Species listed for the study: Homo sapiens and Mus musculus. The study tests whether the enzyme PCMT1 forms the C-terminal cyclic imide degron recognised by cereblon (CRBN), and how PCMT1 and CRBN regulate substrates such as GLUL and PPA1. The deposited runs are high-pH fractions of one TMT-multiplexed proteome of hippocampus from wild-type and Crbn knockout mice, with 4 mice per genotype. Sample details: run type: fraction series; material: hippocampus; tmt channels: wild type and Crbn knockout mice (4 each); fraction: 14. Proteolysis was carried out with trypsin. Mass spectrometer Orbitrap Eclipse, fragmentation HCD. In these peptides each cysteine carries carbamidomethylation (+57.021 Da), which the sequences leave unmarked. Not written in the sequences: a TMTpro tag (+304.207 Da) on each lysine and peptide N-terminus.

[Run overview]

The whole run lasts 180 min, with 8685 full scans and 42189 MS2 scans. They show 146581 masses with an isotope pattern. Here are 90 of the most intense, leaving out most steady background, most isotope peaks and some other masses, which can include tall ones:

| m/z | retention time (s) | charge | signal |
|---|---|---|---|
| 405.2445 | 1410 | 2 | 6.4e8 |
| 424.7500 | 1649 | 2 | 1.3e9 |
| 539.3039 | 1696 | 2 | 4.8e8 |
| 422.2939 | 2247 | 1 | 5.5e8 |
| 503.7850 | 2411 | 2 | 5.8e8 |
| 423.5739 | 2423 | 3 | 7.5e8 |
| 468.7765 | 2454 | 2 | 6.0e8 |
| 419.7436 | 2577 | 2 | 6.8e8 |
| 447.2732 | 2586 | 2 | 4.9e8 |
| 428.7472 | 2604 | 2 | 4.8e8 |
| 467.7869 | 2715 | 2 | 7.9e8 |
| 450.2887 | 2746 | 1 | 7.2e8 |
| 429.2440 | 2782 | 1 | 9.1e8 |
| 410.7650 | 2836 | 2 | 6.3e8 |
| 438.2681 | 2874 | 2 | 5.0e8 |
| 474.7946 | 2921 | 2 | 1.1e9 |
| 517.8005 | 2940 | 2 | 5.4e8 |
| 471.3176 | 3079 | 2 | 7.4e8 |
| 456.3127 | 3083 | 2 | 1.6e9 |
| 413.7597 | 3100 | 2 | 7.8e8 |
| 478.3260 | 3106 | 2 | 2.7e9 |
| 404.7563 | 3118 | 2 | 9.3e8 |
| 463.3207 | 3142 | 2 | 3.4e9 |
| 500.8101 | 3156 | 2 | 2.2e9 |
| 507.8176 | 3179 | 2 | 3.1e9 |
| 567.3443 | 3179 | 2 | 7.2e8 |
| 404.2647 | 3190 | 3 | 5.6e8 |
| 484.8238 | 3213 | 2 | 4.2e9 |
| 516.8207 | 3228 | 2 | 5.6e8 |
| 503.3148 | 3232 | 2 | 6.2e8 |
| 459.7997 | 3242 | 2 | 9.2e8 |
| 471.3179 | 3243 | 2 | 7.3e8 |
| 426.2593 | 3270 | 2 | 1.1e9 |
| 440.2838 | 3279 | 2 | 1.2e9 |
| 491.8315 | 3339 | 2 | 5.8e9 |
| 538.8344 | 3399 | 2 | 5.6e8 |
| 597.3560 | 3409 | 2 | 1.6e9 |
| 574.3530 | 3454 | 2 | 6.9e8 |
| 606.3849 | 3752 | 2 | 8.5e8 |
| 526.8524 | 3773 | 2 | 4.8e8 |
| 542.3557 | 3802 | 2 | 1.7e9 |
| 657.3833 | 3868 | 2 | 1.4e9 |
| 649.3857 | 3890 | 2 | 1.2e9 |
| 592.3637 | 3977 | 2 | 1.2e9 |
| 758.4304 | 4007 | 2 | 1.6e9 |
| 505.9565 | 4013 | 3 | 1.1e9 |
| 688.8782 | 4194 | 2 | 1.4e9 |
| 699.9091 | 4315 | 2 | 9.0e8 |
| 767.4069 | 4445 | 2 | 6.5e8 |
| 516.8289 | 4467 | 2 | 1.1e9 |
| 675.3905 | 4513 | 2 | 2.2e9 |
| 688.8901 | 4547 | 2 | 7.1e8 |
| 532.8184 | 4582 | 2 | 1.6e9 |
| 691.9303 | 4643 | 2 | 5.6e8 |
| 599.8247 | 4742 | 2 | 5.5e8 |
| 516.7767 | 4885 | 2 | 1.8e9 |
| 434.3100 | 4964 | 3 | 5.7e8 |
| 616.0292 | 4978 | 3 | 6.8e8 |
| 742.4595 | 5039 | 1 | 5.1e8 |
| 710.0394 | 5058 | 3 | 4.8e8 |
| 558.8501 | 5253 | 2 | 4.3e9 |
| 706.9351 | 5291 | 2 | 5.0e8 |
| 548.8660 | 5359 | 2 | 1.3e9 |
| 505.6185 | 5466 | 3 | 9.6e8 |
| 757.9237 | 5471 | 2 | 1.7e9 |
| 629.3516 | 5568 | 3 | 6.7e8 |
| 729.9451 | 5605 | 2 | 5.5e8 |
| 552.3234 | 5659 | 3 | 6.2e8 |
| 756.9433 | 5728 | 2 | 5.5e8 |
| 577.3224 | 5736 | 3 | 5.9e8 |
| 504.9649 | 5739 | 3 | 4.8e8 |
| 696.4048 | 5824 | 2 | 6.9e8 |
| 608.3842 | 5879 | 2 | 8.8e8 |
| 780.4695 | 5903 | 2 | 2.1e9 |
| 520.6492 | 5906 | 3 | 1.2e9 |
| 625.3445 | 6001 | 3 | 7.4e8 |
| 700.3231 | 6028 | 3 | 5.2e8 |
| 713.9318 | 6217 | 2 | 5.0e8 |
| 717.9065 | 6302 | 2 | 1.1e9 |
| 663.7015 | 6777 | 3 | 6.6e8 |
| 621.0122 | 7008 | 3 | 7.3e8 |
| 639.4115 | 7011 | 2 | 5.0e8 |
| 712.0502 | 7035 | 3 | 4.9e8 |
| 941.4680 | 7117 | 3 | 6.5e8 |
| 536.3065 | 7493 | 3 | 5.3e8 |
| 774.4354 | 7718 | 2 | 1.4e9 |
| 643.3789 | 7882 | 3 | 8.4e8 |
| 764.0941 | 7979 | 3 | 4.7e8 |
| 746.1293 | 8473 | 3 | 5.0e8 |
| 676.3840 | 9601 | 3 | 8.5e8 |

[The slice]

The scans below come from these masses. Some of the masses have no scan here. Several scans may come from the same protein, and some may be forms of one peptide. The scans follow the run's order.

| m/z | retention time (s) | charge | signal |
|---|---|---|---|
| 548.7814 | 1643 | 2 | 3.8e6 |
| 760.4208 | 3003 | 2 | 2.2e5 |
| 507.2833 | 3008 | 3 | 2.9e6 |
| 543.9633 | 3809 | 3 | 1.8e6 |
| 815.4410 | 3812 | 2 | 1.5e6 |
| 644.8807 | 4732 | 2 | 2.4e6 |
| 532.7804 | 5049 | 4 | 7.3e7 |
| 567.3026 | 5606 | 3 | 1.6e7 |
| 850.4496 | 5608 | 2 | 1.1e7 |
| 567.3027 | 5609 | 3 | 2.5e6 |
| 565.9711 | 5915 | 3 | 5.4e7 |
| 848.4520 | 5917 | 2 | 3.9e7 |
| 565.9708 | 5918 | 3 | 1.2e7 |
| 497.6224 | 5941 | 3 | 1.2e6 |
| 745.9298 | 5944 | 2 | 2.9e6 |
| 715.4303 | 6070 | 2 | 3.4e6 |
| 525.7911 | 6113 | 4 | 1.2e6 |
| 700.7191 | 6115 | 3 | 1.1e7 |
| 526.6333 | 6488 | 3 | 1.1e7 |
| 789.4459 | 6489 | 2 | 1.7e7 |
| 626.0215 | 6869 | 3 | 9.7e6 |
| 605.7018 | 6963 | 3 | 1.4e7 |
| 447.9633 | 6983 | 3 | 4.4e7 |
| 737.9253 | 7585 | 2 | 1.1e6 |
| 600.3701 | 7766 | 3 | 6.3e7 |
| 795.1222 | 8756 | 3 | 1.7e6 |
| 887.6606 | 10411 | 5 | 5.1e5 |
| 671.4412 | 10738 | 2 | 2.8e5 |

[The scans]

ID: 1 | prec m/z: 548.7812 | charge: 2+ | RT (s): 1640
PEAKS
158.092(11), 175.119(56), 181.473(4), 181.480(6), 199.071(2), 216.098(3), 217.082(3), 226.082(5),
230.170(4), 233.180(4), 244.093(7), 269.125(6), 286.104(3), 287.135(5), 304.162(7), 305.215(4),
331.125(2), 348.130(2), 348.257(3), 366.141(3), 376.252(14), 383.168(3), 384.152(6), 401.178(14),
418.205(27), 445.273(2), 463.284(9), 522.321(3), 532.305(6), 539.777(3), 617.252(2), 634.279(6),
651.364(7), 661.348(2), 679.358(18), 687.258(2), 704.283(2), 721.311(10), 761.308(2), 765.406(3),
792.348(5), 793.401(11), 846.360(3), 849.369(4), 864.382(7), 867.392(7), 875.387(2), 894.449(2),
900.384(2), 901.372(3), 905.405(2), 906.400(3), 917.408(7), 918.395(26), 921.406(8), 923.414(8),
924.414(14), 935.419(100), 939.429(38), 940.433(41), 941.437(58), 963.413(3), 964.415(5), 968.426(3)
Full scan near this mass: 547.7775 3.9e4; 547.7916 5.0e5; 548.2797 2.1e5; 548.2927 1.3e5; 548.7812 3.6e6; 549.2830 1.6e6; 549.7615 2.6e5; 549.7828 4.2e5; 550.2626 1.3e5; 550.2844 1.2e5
Peaks accounted for: 175.119: y1 +R; 304.162: y2 +E; 418.205: y3 +N; 634.279: y5 +SE; 721.311: y6 +S; 376.252: b1 +A; 463.284: b2 +S; 679.358: b4 +SE; 793.401: b5 +N; 158.092: y1-NH3; 287.135: y2-NH3; 401.178: y3-NH3; 617.252: y5-NH3; 704.283: y6-NH3; 445.273: b2-H2O; 532.305: b3-H2O; 661.348: b4-H2O; 348.257: a1; 522.321: a3; 651.364: a4; 765.406: a5; 539.777: precursor-H2O 2+; 331.125: int. SEN; 305.215: tag ion
Hits:
- ASSENER [secure, 99%]
Source protein: UV radiation resistance-associated protein (Uvrag, Q8K245)

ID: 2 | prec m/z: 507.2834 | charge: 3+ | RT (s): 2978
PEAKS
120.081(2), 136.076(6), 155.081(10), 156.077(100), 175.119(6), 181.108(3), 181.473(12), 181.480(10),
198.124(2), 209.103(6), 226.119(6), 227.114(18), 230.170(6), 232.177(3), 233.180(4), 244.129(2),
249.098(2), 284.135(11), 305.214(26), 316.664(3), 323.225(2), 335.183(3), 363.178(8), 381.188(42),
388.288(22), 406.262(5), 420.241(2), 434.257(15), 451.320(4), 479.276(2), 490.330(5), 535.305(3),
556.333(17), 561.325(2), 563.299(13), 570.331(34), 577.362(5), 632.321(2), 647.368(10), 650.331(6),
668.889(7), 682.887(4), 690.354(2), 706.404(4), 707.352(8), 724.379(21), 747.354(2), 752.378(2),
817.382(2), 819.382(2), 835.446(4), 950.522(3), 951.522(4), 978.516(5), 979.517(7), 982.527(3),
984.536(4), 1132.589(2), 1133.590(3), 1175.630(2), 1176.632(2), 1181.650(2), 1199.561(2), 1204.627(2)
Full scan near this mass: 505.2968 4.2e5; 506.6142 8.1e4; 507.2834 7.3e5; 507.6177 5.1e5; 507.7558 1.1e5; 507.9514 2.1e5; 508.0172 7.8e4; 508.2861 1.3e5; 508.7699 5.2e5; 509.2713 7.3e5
Peaks accounted for: 156.077: y1 +H; 227.114: y2 +A; 284.135: y3 +G; 381.188: y4 +P; 479.276: y7 2+ +SGK; 434.257: b1 +E; 563.299: b2 +E; 650.331: b3 +S; 707.352: b4 +G; 570.331: b5 2+ +K; 647.368: b7 2+ +PG; 682.887: b8 2+ +A; 209.103: y2-H2O; 363.178: y4-H2O; 632.321: b3-H2O; 561.325: b5-H2O 2+; 406.262: a1; 535.305: a2; 155.081: int. PG; 226.119: int. PGA; 490.330: int. GK; 577.362: int. SGK; 706.404: int. ESGK; 305.214: tag ion
Hits:
- EESGKPGAH [secure, 99%]
Source protein: Heterogeneous nuclear ribonucleoproteins A2/B1 (Hnrnpa2b1, O88569)

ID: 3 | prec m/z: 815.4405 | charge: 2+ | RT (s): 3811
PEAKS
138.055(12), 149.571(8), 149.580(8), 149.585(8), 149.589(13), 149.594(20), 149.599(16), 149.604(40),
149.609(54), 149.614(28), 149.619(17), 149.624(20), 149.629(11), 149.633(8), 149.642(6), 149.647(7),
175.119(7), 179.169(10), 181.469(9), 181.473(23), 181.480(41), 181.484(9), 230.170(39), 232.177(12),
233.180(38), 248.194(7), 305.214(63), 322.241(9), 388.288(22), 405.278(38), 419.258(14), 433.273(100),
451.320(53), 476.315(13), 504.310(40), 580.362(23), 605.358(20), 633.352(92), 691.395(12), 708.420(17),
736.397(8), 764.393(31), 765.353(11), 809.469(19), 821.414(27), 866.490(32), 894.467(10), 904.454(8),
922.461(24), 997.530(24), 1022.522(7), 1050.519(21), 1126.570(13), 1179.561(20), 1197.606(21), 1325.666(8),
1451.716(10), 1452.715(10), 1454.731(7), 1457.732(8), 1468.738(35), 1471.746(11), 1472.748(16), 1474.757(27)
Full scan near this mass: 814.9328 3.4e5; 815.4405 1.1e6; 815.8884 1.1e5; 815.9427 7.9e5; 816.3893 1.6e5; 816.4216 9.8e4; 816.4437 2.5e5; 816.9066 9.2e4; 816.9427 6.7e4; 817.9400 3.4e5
Peaks accounted for: 451.320: y1 +K; 580.362: y2 +E; 708.420: y3 +Q; 809.469: y4 +T; 866.490: y5 +G; 997.530: y6 +M; 1126.570: y7 +E; 1197.606: y8 +A; 433.273: b1 +Q; 504.310: b2 +A; 633.352: b3 +E; 764.393: b4 +M; 821.414: b5 +G; 922.461: b6 +T; 1050.519: b7 +Q; 1179.561: b8 +E; 691.395: y3-NH3; 904.454: b6-H2O; 405.278: a1; 476.315: a2; 605.358: a3; 736.397: a4; 894.467: a6; 1022.522: a7; 305.214: tag ion
Hits:
- QAEMGTQEK [secure, 99%]
Source protein: La-related protein 6 (Larp6, Q8BN59)

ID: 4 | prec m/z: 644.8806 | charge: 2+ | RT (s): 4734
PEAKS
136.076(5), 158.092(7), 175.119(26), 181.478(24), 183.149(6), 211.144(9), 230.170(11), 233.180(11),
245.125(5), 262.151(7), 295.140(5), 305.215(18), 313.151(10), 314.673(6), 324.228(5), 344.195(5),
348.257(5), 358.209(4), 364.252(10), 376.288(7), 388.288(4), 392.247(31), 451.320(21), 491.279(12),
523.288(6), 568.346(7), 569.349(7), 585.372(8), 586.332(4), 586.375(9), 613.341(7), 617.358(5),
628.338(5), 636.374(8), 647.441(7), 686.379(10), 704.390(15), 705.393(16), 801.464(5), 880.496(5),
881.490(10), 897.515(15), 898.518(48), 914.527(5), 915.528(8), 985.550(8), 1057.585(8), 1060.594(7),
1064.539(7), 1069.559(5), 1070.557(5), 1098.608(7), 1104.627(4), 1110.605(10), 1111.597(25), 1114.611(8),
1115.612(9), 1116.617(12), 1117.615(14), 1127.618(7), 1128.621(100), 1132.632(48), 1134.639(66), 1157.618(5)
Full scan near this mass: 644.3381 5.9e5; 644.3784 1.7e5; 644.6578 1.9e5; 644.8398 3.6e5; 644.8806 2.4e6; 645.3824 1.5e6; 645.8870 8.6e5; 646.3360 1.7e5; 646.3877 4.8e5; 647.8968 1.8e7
Peaks accounted for: 175.119: y1 +R; 262.151: y2 +S; 585.372: y5 +PLL; 897.515: y9; 392.247: b1 +S; 617.358: b4 +PGA; 704.390: b5 +S; 914.527: b7 +PL; 158.092: y1-NH3; 245.125: y2-NH3; 358.209: y3-NH3; 568.346: y5-NH3; 880.496: y9-NH3; 686.379: b5-H2O; 364.252: a1; 636.374: precursor-NH3 2+; 313.151: int. PGAS; 324.228: int. PLL; 523.288: int. PGASPL; 305.215: tag ion
Hits:
- SPGASPLLSR [secure, 99%]
Source protein: La-related protein 6 (Larp6, Q8BN59)

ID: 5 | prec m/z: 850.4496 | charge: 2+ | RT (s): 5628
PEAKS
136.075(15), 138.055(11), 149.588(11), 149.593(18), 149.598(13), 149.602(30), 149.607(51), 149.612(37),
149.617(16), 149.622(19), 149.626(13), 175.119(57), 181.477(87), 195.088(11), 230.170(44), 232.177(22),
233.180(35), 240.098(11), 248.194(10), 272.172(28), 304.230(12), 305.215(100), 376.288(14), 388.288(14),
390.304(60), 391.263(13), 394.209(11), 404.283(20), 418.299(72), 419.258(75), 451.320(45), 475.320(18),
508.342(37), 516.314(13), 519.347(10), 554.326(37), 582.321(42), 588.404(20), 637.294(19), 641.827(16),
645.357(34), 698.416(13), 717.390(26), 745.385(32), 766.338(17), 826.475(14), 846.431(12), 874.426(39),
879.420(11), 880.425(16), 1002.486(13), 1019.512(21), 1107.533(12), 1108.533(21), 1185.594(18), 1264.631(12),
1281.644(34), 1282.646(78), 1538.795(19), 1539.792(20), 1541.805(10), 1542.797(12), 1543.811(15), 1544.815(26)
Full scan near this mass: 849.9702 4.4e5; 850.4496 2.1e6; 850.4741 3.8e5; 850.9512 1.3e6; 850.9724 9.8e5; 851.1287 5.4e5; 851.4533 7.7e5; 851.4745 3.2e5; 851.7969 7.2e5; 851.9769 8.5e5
Peaks accounted for: 451.320: y1 +K; 508.342: y2 +G; 698.416: y3 +W[Trp->Kynurenin]; 826.475: y4 +Q; 1281.644: y7 +YYE; 419.258: b1 +N; 582.321: b2 +Y; 745.385: b3 +Y; 874.426: b4 +E; 1002.486: b5 +Q; 391.263: a1; 554.326: a2; 717.390: a3; 846.431: a4; 136.075: imm(Y); 305.215: tag ion
Hits:
- NYYEQW[Trp->Kynurenin]GK [probable, 90%]
Source protein: Heterogeneous nuclear ribonucleoproteins A2/B1 (Hnrnpa2b1, O88569)

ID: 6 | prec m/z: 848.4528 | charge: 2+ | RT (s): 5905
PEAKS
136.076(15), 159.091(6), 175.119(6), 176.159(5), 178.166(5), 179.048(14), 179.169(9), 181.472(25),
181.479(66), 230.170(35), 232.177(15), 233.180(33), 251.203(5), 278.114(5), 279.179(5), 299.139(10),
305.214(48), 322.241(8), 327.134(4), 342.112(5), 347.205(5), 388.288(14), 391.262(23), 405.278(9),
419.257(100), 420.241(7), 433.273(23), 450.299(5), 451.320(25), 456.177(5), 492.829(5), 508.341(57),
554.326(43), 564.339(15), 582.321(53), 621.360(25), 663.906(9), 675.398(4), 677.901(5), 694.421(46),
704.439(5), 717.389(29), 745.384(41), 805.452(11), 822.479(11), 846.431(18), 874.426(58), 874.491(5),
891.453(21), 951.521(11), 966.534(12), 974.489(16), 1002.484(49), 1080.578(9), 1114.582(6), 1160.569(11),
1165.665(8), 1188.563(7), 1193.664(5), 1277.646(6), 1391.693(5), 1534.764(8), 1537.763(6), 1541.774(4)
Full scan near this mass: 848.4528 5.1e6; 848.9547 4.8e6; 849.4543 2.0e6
Compared with scan 5, this peptide measures about 3.99 Da lighter. Shared peaks include scan 5's b1, b2, b3, b4, b5, y1 and y2. Shifted by that mass: that scan's y3 to 694.421, y4 to 822.479, y7 to 1277.646.
Peaks accounted for: 451.320: y1 +K; 508.341: y2 +G; 694.421: y3 +W; 822.479: y4 +Q; 951.521: y5 +E; 1114.582: y6 +Y; 1277.646: y7 +Y; 419.257: b1 +N; 582.321: b2 +Y; 745.384: b3 +Y; 874.426: b4 +E; 1002.484: b5 +Q; 1188.563: b6 +W; 805.452: y4-NH3; 391.262: a1; 554.326: a2; 717.389: a3; 846.431: a4; 974.489: a5; 1160.569: a6; 299.139: int. YY-CO; 327.134: int. YY; 456.177: int. YYE; 136.076: imm(Y); 159.091: imm(W); 305.214: tag ion
Hits:
- NYYEQWGK [secure, 99%]
Source protein: Heterogeneous nuclear ribonucleoproteins A2/B1 (Hnrnpa2b1, O88569)

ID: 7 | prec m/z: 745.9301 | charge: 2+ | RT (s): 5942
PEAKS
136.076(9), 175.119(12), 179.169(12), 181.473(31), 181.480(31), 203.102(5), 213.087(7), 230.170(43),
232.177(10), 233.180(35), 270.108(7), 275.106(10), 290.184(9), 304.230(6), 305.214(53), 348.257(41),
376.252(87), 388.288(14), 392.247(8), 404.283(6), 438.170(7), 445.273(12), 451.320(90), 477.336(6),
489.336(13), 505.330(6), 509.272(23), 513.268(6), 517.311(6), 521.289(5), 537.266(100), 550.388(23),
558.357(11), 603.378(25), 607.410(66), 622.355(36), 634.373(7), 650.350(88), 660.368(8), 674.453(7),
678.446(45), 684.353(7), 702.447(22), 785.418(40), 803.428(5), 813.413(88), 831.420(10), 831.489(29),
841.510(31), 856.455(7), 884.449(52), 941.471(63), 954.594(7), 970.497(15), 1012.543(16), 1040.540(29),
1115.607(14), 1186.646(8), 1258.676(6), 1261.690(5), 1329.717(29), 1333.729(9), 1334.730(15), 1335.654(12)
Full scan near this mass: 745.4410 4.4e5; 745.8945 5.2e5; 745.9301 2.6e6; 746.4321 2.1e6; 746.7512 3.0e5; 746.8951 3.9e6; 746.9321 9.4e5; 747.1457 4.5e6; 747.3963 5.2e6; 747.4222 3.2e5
Peaks accounted for: 451.320: y1 +K; 550.388: y2 +V; 607.410: y3 +G; 678.446: y4 +A; 813.413: b4; 884.449: b5 +A; 941.471: b6 +G; 1040.540: b7 +V; 785.418: a4; 856.455: a5; 1012.543: a7; 305.214: tag ion
Hits:
- M[Oxidation]VDFAGVK [probable, 90%]
Source protein: Catechol O-methyltransferase (COMT, P21964, Homo sapiens)
Probable second peptide in the scan: SEYFPTLSSR [z=2] - 175.119: y1; 521.289: b2; 660.368: y6; 684.353: b3; 831.420: b4; 970.497: y8

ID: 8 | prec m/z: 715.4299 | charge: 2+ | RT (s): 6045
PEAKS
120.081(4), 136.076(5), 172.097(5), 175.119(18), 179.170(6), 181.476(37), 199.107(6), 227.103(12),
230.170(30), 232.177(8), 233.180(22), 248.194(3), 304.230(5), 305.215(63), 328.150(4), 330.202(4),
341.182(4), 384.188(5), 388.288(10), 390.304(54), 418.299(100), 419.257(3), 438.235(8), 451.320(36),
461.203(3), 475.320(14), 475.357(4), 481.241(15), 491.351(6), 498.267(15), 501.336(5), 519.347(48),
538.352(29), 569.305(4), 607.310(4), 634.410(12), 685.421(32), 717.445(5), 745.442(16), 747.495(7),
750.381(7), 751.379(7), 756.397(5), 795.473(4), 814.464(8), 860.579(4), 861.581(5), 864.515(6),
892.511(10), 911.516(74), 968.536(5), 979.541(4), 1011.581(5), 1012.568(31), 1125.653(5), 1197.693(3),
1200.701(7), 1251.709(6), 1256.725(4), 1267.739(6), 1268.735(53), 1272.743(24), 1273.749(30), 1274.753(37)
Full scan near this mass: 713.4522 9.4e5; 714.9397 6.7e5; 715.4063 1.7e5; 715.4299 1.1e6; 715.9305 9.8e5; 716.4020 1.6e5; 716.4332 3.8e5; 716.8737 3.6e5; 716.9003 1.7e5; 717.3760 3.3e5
Peaks accounted for: 451.320: y1 +K; 538.352: y2 +S; 685.421: y3 +F; 814.464: y4 +E; 911.516: y5 +P; 1012.568: y6 +T; 418.299: b1 +I; 519.347: b2 +T; 745.442: b4 +PE; 892.511: b5 +F; 979.541: b6 +S; 498.267: y6-NH3 2+; 501.336: b2-H2O; 390.304: a1; 491.351: a2; 717.445: a4; 864.515: a5; 199.107: int. TP; 227.103: int. PE; 328.150: int. TPE; 461.203: int. PEFS; 120.081: imm(F); 305.215: tag ion
Hits:
- ITPEFSK [secure, 99%]
Source protein: E3 ubiquitin-protein ligase Rnf220 (Rnf220, Q6PDX6)

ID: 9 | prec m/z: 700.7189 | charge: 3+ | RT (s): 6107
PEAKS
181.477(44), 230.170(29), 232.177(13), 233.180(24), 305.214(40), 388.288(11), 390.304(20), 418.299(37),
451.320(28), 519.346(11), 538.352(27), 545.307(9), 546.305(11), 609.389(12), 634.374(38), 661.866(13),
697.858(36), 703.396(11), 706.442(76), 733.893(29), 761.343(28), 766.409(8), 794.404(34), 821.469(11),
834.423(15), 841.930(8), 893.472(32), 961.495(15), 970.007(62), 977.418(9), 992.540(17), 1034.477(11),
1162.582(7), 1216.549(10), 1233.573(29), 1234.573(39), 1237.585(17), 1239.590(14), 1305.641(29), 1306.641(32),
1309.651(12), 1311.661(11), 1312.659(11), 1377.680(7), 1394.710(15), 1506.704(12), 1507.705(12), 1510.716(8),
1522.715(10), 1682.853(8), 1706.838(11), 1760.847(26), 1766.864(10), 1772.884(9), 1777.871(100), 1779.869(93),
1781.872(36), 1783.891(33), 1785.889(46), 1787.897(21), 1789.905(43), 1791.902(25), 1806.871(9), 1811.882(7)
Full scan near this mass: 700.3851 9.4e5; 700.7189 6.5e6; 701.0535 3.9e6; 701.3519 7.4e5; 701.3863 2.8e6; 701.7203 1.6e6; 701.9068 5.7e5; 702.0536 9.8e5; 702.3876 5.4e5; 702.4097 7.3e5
Peaks accounted for: 451.320: y1 +K; 538.352: y2 +S; 609.389: y3 +A; 706.442: y4 +P; 821.469: y5 +D; 733.893: y10 2+; 1682.853: y12 +TD; 841.930: y12 2+; 418.299: b1 +L; 519.346: b2 +T; 634.374: b3 +D; 794.404: b4 +C; 893.472: b5 +V; 992.540: b6 +V; 1394.710: b9 +MRD; 697.858: b9 2+; 1377.680: b9-NH3; 390.304: a1; 766.409: a4; 305.214: tag ion
Hits:
- LTDCVVMRDPASK [secure, 99%]
Source protein: Heterogeneous nuclear ribonucleoproteins A2/B1 (Hnrnpa2b1, O88569)

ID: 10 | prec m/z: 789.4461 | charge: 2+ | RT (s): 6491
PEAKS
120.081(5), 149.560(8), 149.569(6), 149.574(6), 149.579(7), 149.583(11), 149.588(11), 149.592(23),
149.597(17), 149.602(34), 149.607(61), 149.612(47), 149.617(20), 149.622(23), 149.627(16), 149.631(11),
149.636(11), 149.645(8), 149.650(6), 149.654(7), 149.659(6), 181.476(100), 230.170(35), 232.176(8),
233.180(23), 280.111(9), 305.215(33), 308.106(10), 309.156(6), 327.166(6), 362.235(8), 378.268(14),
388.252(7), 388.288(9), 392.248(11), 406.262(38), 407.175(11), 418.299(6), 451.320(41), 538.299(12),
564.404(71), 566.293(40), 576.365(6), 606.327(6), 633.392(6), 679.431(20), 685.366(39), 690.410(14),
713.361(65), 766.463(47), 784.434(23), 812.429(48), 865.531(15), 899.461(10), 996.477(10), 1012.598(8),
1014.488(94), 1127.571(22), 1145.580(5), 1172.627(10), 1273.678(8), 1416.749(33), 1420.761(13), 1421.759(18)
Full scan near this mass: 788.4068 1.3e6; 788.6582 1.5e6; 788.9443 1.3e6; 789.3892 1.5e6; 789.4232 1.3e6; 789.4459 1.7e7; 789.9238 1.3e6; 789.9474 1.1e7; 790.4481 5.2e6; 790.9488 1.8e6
Peaks accounted for: 451.320: y1 +K; 564.404: y2 +L; 679.431: y3 +D; 766.463: y4 +S; 865.531: y5 +V; 1012.598: y6 +F; 1172.627: y7 +C; 406.262: b1 +T; 566.293: b2 +C; 713.361: b3 +F; 812.429: b4 +V; 899.461: b5 +S; 1014.488: b6 +D; 1127.571: b7 +L; 996.477: b6-H2O; 378.268: a1; 538.299: a2; 685.366: a3; 784.434: a4; 280.111: int. CF-CO; 308.106: int. CF; 407.175: int. CFV; 120.081: imm(F); 305.215: tag ion
Hits:
- TCFVSDLK [secure, 99%]
Source protein: Actin-related protein 10 (Actr10, Q9QZB7)

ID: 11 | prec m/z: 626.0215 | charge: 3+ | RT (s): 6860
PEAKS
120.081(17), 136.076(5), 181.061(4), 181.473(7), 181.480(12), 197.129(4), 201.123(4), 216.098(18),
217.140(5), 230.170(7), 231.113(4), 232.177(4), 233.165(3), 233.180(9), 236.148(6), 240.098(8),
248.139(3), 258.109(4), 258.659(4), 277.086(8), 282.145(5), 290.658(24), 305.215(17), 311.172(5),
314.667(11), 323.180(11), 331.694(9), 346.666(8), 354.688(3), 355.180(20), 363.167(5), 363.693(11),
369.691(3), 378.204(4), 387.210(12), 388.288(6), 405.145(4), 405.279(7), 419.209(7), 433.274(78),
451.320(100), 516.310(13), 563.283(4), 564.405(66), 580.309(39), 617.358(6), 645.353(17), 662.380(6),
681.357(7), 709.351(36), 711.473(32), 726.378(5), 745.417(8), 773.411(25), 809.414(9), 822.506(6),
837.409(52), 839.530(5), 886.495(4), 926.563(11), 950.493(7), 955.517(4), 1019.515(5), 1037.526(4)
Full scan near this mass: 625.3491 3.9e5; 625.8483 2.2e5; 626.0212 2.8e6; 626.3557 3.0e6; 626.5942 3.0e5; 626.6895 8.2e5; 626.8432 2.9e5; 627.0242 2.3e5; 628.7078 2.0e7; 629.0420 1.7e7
Peaks accounted for: 451.320: y1 +K; 564.405: y2 +L; 711.473: y3 +F; 839.530: y4 +Q; 926.563: y5 +S; 433.274: b1 +Q; 580.309: b2 +M[Oxidation]; 709.351: b3 +E; 837.409: b4 +Q; 950.493: b5 +I; 1037.526: b6 +S; 822.506: y4-NH3; 516.310: b2-CH4SO; 563.283: b2-NH3; 645.353: b3-CH4SO; 773.411: b4-CH4SO; 886.495: b5-CH4SO; 1019.515: b6-H2O; 405.279: a1; 681.357: a3; 809.414: a4; 201.123: int. IS; 216.098: int. SQ; 240.098: int. EQ-H2O; 258.109: int. EQ; 277.086: int. M[Oxidation]E; 363.167: int. SQF; 405.145: int. M[Oxidation]EQ; 120.081: imm(F); 305.215: tag ion
Hits:
- QM[Oxidation]EQISQFLK [secure, 99%]
Source protein: Transgelin-3 (Tagln3, Q9R1Q8)

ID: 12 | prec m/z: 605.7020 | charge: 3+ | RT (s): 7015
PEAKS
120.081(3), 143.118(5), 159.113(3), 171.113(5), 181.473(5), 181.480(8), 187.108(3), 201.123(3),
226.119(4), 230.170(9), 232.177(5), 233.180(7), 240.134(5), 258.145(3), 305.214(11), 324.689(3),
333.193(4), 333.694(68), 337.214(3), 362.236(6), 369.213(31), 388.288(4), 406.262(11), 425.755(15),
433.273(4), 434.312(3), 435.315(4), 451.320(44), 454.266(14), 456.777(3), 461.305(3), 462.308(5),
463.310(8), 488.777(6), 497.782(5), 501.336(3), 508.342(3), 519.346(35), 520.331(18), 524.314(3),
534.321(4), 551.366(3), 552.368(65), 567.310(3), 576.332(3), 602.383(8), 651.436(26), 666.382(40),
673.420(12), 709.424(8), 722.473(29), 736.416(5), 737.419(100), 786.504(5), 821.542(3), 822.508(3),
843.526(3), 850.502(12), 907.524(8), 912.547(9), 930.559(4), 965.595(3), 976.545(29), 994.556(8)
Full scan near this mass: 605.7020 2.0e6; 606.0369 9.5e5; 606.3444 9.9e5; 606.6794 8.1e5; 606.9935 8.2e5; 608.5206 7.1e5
Peaks accounted for: 451.320: y1 +K; 552.368: y2 +T; 651.436: y3 +V; 722.473: y4 +A; 821.542: y5 +V; 965.595: y7 +GS; 406.262: b1 +T; 519.346: b2 +L; 666.382: b3 +M[Oxidation]; 737.419: b4 +A; 850.502: b5 +L; 907.524: b6 +G; 994.556: b7 +S; 501.336: b2-H2O; 602.383: b3-CH4SO; 673.420: b4-CH4SO; 786.504: b5-CH4SO; 843.526: b6-CH4SO; 930.559: b7-CH4SO; 976.545: b7-H2O; 709.424: a4; 822.508: a5; 143.118: int. LG-CO; 159.113: int. SV-CO; 171.113: int. LG; 187.108: int. SV; 201.123: int. VT; 240.134: int. LGS-H2O; 258.145: int. LGS; 305.214: tag ion
Hits:
- TLM[Oxidation]ALGSVAVTK [secure, 99%]
Source protein: Transgelin-3 (Tagln3, Q9R1Q8)

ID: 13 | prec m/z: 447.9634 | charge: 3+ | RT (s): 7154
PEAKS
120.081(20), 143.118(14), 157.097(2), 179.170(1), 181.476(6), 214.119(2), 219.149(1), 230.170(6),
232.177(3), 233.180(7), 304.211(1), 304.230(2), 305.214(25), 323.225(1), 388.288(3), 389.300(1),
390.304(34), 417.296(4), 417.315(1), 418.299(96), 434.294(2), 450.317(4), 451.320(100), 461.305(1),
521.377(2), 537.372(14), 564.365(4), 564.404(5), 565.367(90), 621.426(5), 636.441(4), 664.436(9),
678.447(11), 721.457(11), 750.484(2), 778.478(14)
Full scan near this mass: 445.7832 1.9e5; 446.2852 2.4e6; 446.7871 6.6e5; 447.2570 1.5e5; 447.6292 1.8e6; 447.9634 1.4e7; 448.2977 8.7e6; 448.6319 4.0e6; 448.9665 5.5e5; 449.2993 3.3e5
Peaks accounted for: 451.320: y1 +K; 564.404: y2 +I; 621.426: y3 +G; 678.447: y4 +G; 418.299: b1 +L; 565.367: b2 +F; 664.436: b3 +V; 721.457: b4 +G; 778.478: b5 +G; 434.294: y1-NH3; 390.304: a1; 537.372: a2; 636.441: a3; 750.484: a5; 157.097: int. VG; 214.119: int. VGG; 120.081: imm(F); 305.214: tag ion
Hits:
- LFVGGIK [uncertain, 50%]
- IFVGGIK [outside chance, 30%]
- LFVGGLK [outside chance, 15%]
Mass alone cannot separate the I and L versions.
Source protein: Heterogeneous nuclear ribonucleoproteins A2/B1 (Hnrnpa2b1, O88569) (or a close relative)

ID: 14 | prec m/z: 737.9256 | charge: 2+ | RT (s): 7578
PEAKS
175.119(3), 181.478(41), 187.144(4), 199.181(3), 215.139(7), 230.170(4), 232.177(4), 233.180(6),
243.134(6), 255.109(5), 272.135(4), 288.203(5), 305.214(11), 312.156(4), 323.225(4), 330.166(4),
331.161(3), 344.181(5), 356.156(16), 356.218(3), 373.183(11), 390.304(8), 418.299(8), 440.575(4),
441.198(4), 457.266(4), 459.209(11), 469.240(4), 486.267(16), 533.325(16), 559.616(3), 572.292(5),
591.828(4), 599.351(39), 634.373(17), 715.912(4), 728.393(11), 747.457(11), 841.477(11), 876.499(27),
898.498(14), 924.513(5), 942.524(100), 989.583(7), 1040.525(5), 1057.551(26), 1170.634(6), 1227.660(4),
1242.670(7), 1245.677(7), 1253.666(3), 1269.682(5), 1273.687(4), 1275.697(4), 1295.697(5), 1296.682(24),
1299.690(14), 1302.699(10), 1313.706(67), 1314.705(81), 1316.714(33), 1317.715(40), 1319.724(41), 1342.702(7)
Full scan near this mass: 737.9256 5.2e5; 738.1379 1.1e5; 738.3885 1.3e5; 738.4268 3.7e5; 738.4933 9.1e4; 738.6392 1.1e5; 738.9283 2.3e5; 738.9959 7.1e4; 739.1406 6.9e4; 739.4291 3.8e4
Peaks accounted for: 175.119: y1 +R; 272.135: y2 +D[Dehydrated]; 373.183: y3 +T; 486.267: y4 +I; 599.351: y5 +I; 728.393: y6 +E; 841.477: y7 +I; 942.524: y8 +T; 1057.551: y9 +D; 418.299: b1 +I; 533.325: b2 +D; 634.373: b3 +T; 747.457: b4 +I; 876.499: b5 +E; 989.583: b6 +I; 255.109: y2-NH3; 356.156: y3-NH3; 469.240: y4-NH3; 924.513: y8-H2O; 1040.525: y9-NH3; 390.304: a1; 187.144: int. TI-CO; 215.139: int. TI; 243.134: int. IE; 312.156: int. ITD[Dehydrated]; 330.166: int. DTI; 344.181: int. TIE; 356.218: int. IEI; 457.266: int. TIEI; 459.209: int. DTIE; 305.214: tag ion
Hits:
- IDTIEIITD[Dehydrated]R [probable, 85%]
- anything else [outside chance, 15%]
Source protein: Heterogeneous nuclear ribonucleoproteins A2/B1 (Hnrnpa2b1, O88569)

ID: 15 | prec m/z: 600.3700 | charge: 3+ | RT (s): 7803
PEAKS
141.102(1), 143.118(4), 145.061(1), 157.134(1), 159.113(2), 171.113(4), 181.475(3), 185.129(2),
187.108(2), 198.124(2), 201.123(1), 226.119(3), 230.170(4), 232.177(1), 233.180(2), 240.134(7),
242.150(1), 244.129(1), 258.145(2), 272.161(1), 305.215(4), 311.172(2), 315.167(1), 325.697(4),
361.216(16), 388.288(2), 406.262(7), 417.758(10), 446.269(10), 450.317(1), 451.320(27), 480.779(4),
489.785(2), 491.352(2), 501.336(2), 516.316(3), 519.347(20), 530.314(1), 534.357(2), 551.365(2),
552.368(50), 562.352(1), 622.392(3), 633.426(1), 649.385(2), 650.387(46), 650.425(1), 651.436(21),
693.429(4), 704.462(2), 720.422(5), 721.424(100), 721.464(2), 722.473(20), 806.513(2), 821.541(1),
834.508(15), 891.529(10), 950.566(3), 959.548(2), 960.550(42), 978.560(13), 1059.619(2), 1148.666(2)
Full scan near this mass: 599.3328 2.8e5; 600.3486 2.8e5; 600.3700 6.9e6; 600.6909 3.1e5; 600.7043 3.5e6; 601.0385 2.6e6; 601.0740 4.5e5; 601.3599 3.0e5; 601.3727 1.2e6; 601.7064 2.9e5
Relative to scan 12, the neutral mass is about 16.00 Da lighter. Shared peaks include that scan's b1, b2, y1, y2, y3, y4 and y5. Shifted by that mass: that scan's b3 to 650.387, b4 to 721.424, b5 to 834.508, b6 to 891.529, b7 to 978.560.
Peaks accounted for: 451.320: y1 +K; 552.368: y2 +T; 651.436: y3 +V; 722.473: y4 +A; 821.541: y5 +V; 406.262: b1 +T; 519.347: b2 +L; 650.387: b3 +M; 721.424: b4 +A; 834.508: b5 +L; 891.529: b6 +G; 978.560: b7 +S; 1148.666: b9 +VA; 534.357: y2-H2O; 633.426: y3-H2O; 704.462: y4-H2O; 501.336: b2-H2O; 960.550: b7-H2O; 1059.619: b8-H2O; 491.352: a2; 622.392: a3; 693.429: a4; 806.513: a5; 950.566: a7; 143.118: int. LG-CO; 145.061: int. GS; 157.134: int. AL-CO; 159.113: int. SV-CO; 171.113: int. LG; 185.129: int. AL; 187.108: int. SV; 201.123: int. VT; 226.119: int. GSV-H2O; 240.134: int. LGS-H2O; 242.150: int. ALG; 244.129: int. GSV; 258.145: int. LGS; 272.161: int. AVT; 315.167: int. GSVA; 305.215: tag ion
Hits:
- TLMALGSVAVTK [secure, 99%]
Source protein: Transgelin-3 (Tagln3, Q9R1Q8)

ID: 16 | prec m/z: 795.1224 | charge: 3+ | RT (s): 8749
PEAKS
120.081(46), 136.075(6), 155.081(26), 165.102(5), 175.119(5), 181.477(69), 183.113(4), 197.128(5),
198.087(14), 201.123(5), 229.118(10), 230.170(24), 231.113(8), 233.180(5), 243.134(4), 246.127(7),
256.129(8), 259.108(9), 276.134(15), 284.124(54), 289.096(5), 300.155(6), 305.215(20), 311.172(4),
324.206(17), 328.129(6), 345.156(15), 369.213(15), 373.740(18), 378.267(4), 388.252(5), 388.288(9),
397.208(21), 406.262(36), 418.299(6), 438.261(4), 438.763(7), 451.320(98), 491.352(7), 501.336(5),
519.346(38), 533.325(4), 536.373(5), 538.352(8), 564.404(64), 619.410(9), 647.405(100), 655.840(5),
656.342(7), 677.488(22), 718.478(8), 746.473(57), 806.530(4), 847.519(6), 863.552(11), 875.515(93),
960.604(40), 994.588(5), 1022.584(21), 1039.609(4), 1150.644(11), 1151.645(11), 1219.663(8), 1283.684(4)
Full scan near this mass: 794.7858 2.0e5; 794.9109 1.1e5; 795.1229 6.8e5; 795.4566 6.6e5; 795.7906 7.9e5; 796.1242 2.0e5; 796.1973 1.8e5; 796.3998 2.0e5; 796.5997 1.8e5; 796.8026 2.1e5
Peaks accounted for: 451.320: y1 +K; 564.404: y2 +I; 677.488: y3 +I; 806.530: y4 +E; 863.552: y5 +G; 960.604: y6 +P; 406.262: b1 +T; 519.346: b2 +I; 647.405: b3 +Q; 746.473: b4 +V; 875.515: b5 +E; 1022.584: b6 +F; 1150.644: b7 +Q; 501.336: b2-H2O; 378.267: a1; 491.352: a2; 619.410: a3; 718.478: a4; 847.519: a5; 994.588: a6; 155.081: int. PG; 201.123: int. VE-CO; 229.118: int. VE; 243.134: int. EI; 276.134: int. FQ; 284.124: int. PGE; 289.096: int. QC; 300.155: int. GEI; 397.208: int. LPGE; 120.081: imm(F); 305.215: tag ion; 1151.645: b7 isotope
Hits:
- TIQVEFQCLPGEIIK [secure, 99%]
Source protein: CCN family member 3 (Ccn3, Q64299)

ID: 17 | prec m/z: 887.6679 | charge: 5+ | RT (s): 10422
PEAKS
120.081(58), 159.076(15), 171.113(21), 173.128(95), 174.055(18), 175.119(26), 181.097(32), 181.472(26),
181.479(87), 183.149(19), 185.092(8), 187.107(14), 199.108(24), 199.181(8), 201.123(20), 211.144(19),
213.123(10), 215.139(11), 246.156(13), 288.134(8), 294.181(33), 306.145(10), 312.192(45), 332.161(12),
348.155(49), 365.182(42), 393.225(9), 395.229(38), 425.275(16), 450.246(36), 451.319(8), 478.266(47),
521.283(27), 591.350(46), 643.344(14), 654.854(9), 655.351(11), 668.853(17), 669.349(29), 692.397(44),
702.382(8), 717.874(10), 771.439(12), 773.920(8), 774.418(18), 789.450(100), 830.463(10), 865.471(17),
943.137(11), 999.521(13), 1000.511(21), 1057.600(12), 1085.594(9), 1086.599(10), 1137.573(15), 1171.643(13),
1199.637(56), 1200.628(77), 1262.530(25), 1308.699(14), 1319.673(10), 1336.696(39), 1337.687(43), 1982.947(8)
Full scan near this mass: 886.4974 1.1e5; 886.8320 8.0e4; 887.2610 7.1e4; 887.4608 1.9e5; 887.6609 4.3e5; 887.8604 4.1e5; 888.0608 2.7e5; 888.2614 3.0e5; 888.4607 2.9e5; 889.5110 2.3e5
Peaks accounted for: -
Hits: unidentified

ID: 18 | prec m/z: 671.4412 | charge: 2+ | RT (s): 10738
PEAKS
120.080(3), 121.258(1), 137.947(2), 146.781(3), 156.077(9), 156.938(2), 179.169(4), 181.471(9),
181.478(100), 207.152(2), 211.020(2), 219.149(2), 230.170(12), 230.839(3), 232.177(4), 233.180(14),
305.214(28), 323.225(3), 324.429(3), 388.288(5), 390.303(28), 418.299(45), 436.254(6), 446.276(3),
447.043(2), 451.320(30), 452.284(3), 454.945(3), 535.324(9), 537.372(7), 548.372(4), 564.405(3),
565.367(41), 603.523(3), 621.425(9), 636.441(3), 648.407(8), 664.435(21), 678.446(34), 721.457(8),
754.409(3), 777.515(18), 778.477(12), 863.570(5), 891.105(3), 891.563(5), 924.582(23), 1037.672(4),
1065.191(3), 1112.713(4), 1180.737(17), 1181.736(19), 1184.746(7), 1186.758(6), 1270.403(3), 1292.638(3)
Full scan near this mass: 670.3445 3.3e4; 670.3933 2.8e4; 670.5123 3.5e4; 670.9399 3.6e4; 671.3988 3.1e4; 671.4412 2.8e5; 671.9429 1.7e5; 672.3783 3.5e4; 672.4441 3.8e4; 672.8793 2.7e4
Peaks accounted for: 451.320: y1 +K; 564.405: y2 +I; 621.425: y3 +G; 678.446: y4 +G; 777.515: y5 +V; 924.582: y6 +F; 418.299: b1 +L; 565.367: b2 +F; 664.435: b3 +V; 721.457: b4 +G; 778.477: b5 +G; 891.563: b6 +I; 390.303: a1; 537.372: a2; 636.441: a3; 863.570: a6; 120.080: imm(F); 305.214: tag ion
Hits:
- LFVGGIK [uncertain, 50%]
- IFVGGIK [outside chance, 30%]
- LFVGGLK [outside chance, 15%]
Mass alone cannot separate the I and L versions.
Source protein: Heterogeneous nuclear ribonucleoproteins A2/B1 (Hnrnpa2b1, O88569) (or a close relative)

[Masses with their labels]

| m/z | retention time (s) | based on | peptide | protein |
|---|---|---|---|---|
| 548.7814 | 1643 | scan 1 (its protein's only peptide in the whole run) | ASSENER | Uvrag (rests on one peptide) |
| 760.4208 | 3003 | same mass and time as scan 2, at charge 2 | EESGKPGAH | Hnrnpa2b1 |
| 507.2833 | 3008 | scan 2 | EESGKPGAH | Hnrnpa2b1 |
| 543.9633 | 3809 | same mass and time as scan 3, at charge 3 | QAEMGTQEK | Larp6 |
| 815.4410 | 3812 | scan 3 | QAEMGTQEK | Larp6 |
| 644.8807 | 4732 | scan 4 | SPGASPLLSR | Larp6 |
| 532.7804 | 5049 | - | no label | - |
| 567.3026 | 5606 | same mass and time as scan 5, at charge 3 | NYYEQW[Trp->Kynurenin]GK | Hnrnpa2b1 |
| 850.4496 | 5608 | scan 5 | NYYEQW[Trp->Kynurenin]GK | Hnrnpa2b1 |
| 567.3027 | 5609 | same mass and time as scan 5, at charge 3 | NYYEQW[Trp->Kynurenin]GK | Hnrnpa2b1 |
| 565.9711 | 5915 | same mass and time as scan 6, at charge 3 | NYYEQWGK | Hnrnpa2b1 |
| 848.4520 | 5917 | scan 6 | NYYEQWGK | Hnrnpa2b1 |
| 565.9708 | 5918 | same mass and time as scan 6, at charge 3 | NYYEQWGK | Hnrnpa2b1 |
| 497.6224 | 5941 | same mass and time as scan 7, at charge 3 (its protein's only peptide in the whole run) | M[Oxidation]VDFAGVK | COMT (rests on one peptide) |
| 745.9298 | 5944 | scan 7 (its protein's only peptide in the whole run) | M[Oxidation]VDFAGVK | COMT (rests on one peptide) |
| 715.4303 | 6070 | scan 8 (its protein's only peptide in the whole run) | ITPEFSK | Rnf220 (rests on one peptide) |
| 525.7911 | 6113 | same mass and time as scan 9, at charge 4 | LTDCVVMRDPASK | Hnrnpa2b1 |
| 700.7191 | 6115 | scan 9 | LTDCVVMRDPASK | Hnrnpa2b1 |
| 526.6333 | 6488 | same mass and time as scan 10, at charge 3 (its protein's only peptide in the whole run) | TCFVSDLK | Actr10 (rests on one peptide) |
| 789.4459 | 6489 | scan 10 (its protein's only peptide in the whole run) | TCFVSDLK | Actr10 (rests on one peptide) |
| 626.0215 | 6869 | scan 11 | QM[Oxidation]EQISQFLK | Tagln3 |
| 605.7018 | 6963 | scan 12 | TLM[Oxidation]ALGSVAVTK | Tagln3 |
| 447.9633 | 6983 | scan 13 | LFVGGIK (I or L uncertain) | Hnrnpa2b1 (or a close relative) |
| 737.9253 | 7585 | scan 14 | IDTIEIITD[Dehydrated]R | Hnrnpa2b1 |
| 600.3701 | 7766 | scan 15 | TLMALGSVAVTK | Tagln3 |
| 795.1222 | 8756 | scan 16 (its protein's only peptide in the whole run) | TIQVEFQCLPGEIIK | Ccn3 (rests on one peptide) |
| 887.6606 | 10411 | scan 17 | no label | - |
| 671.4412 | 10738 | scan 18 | LFVGGIK (I or L uncertain) | Hnrnpa2b1 (or a close relative) |

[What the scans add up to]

- Scans 2, 5, 6, 9, 13, 14 and 18: 5 peptides of Heterogeneous nuclear ribonucleoproteins A2/B1 (Hnrnpa2b1, O88569). These scans cover residues 39-59, 100-108, 114-120 and 138-147 of its 353 residues. 1 of the peptides could also come from a close relative.
- Scans 3 and 4: 2 peptides of La-related protein 6 (Larp6, Q8BN59). These scans cover residues 438-456 of its 492 residues.
- Scans 11, 12 and 15: 2 peptides of Transgelin-3 (Tagln3, Q9R1Q8). These scans cover residues 89-98 and 128-139 of its 199 residues.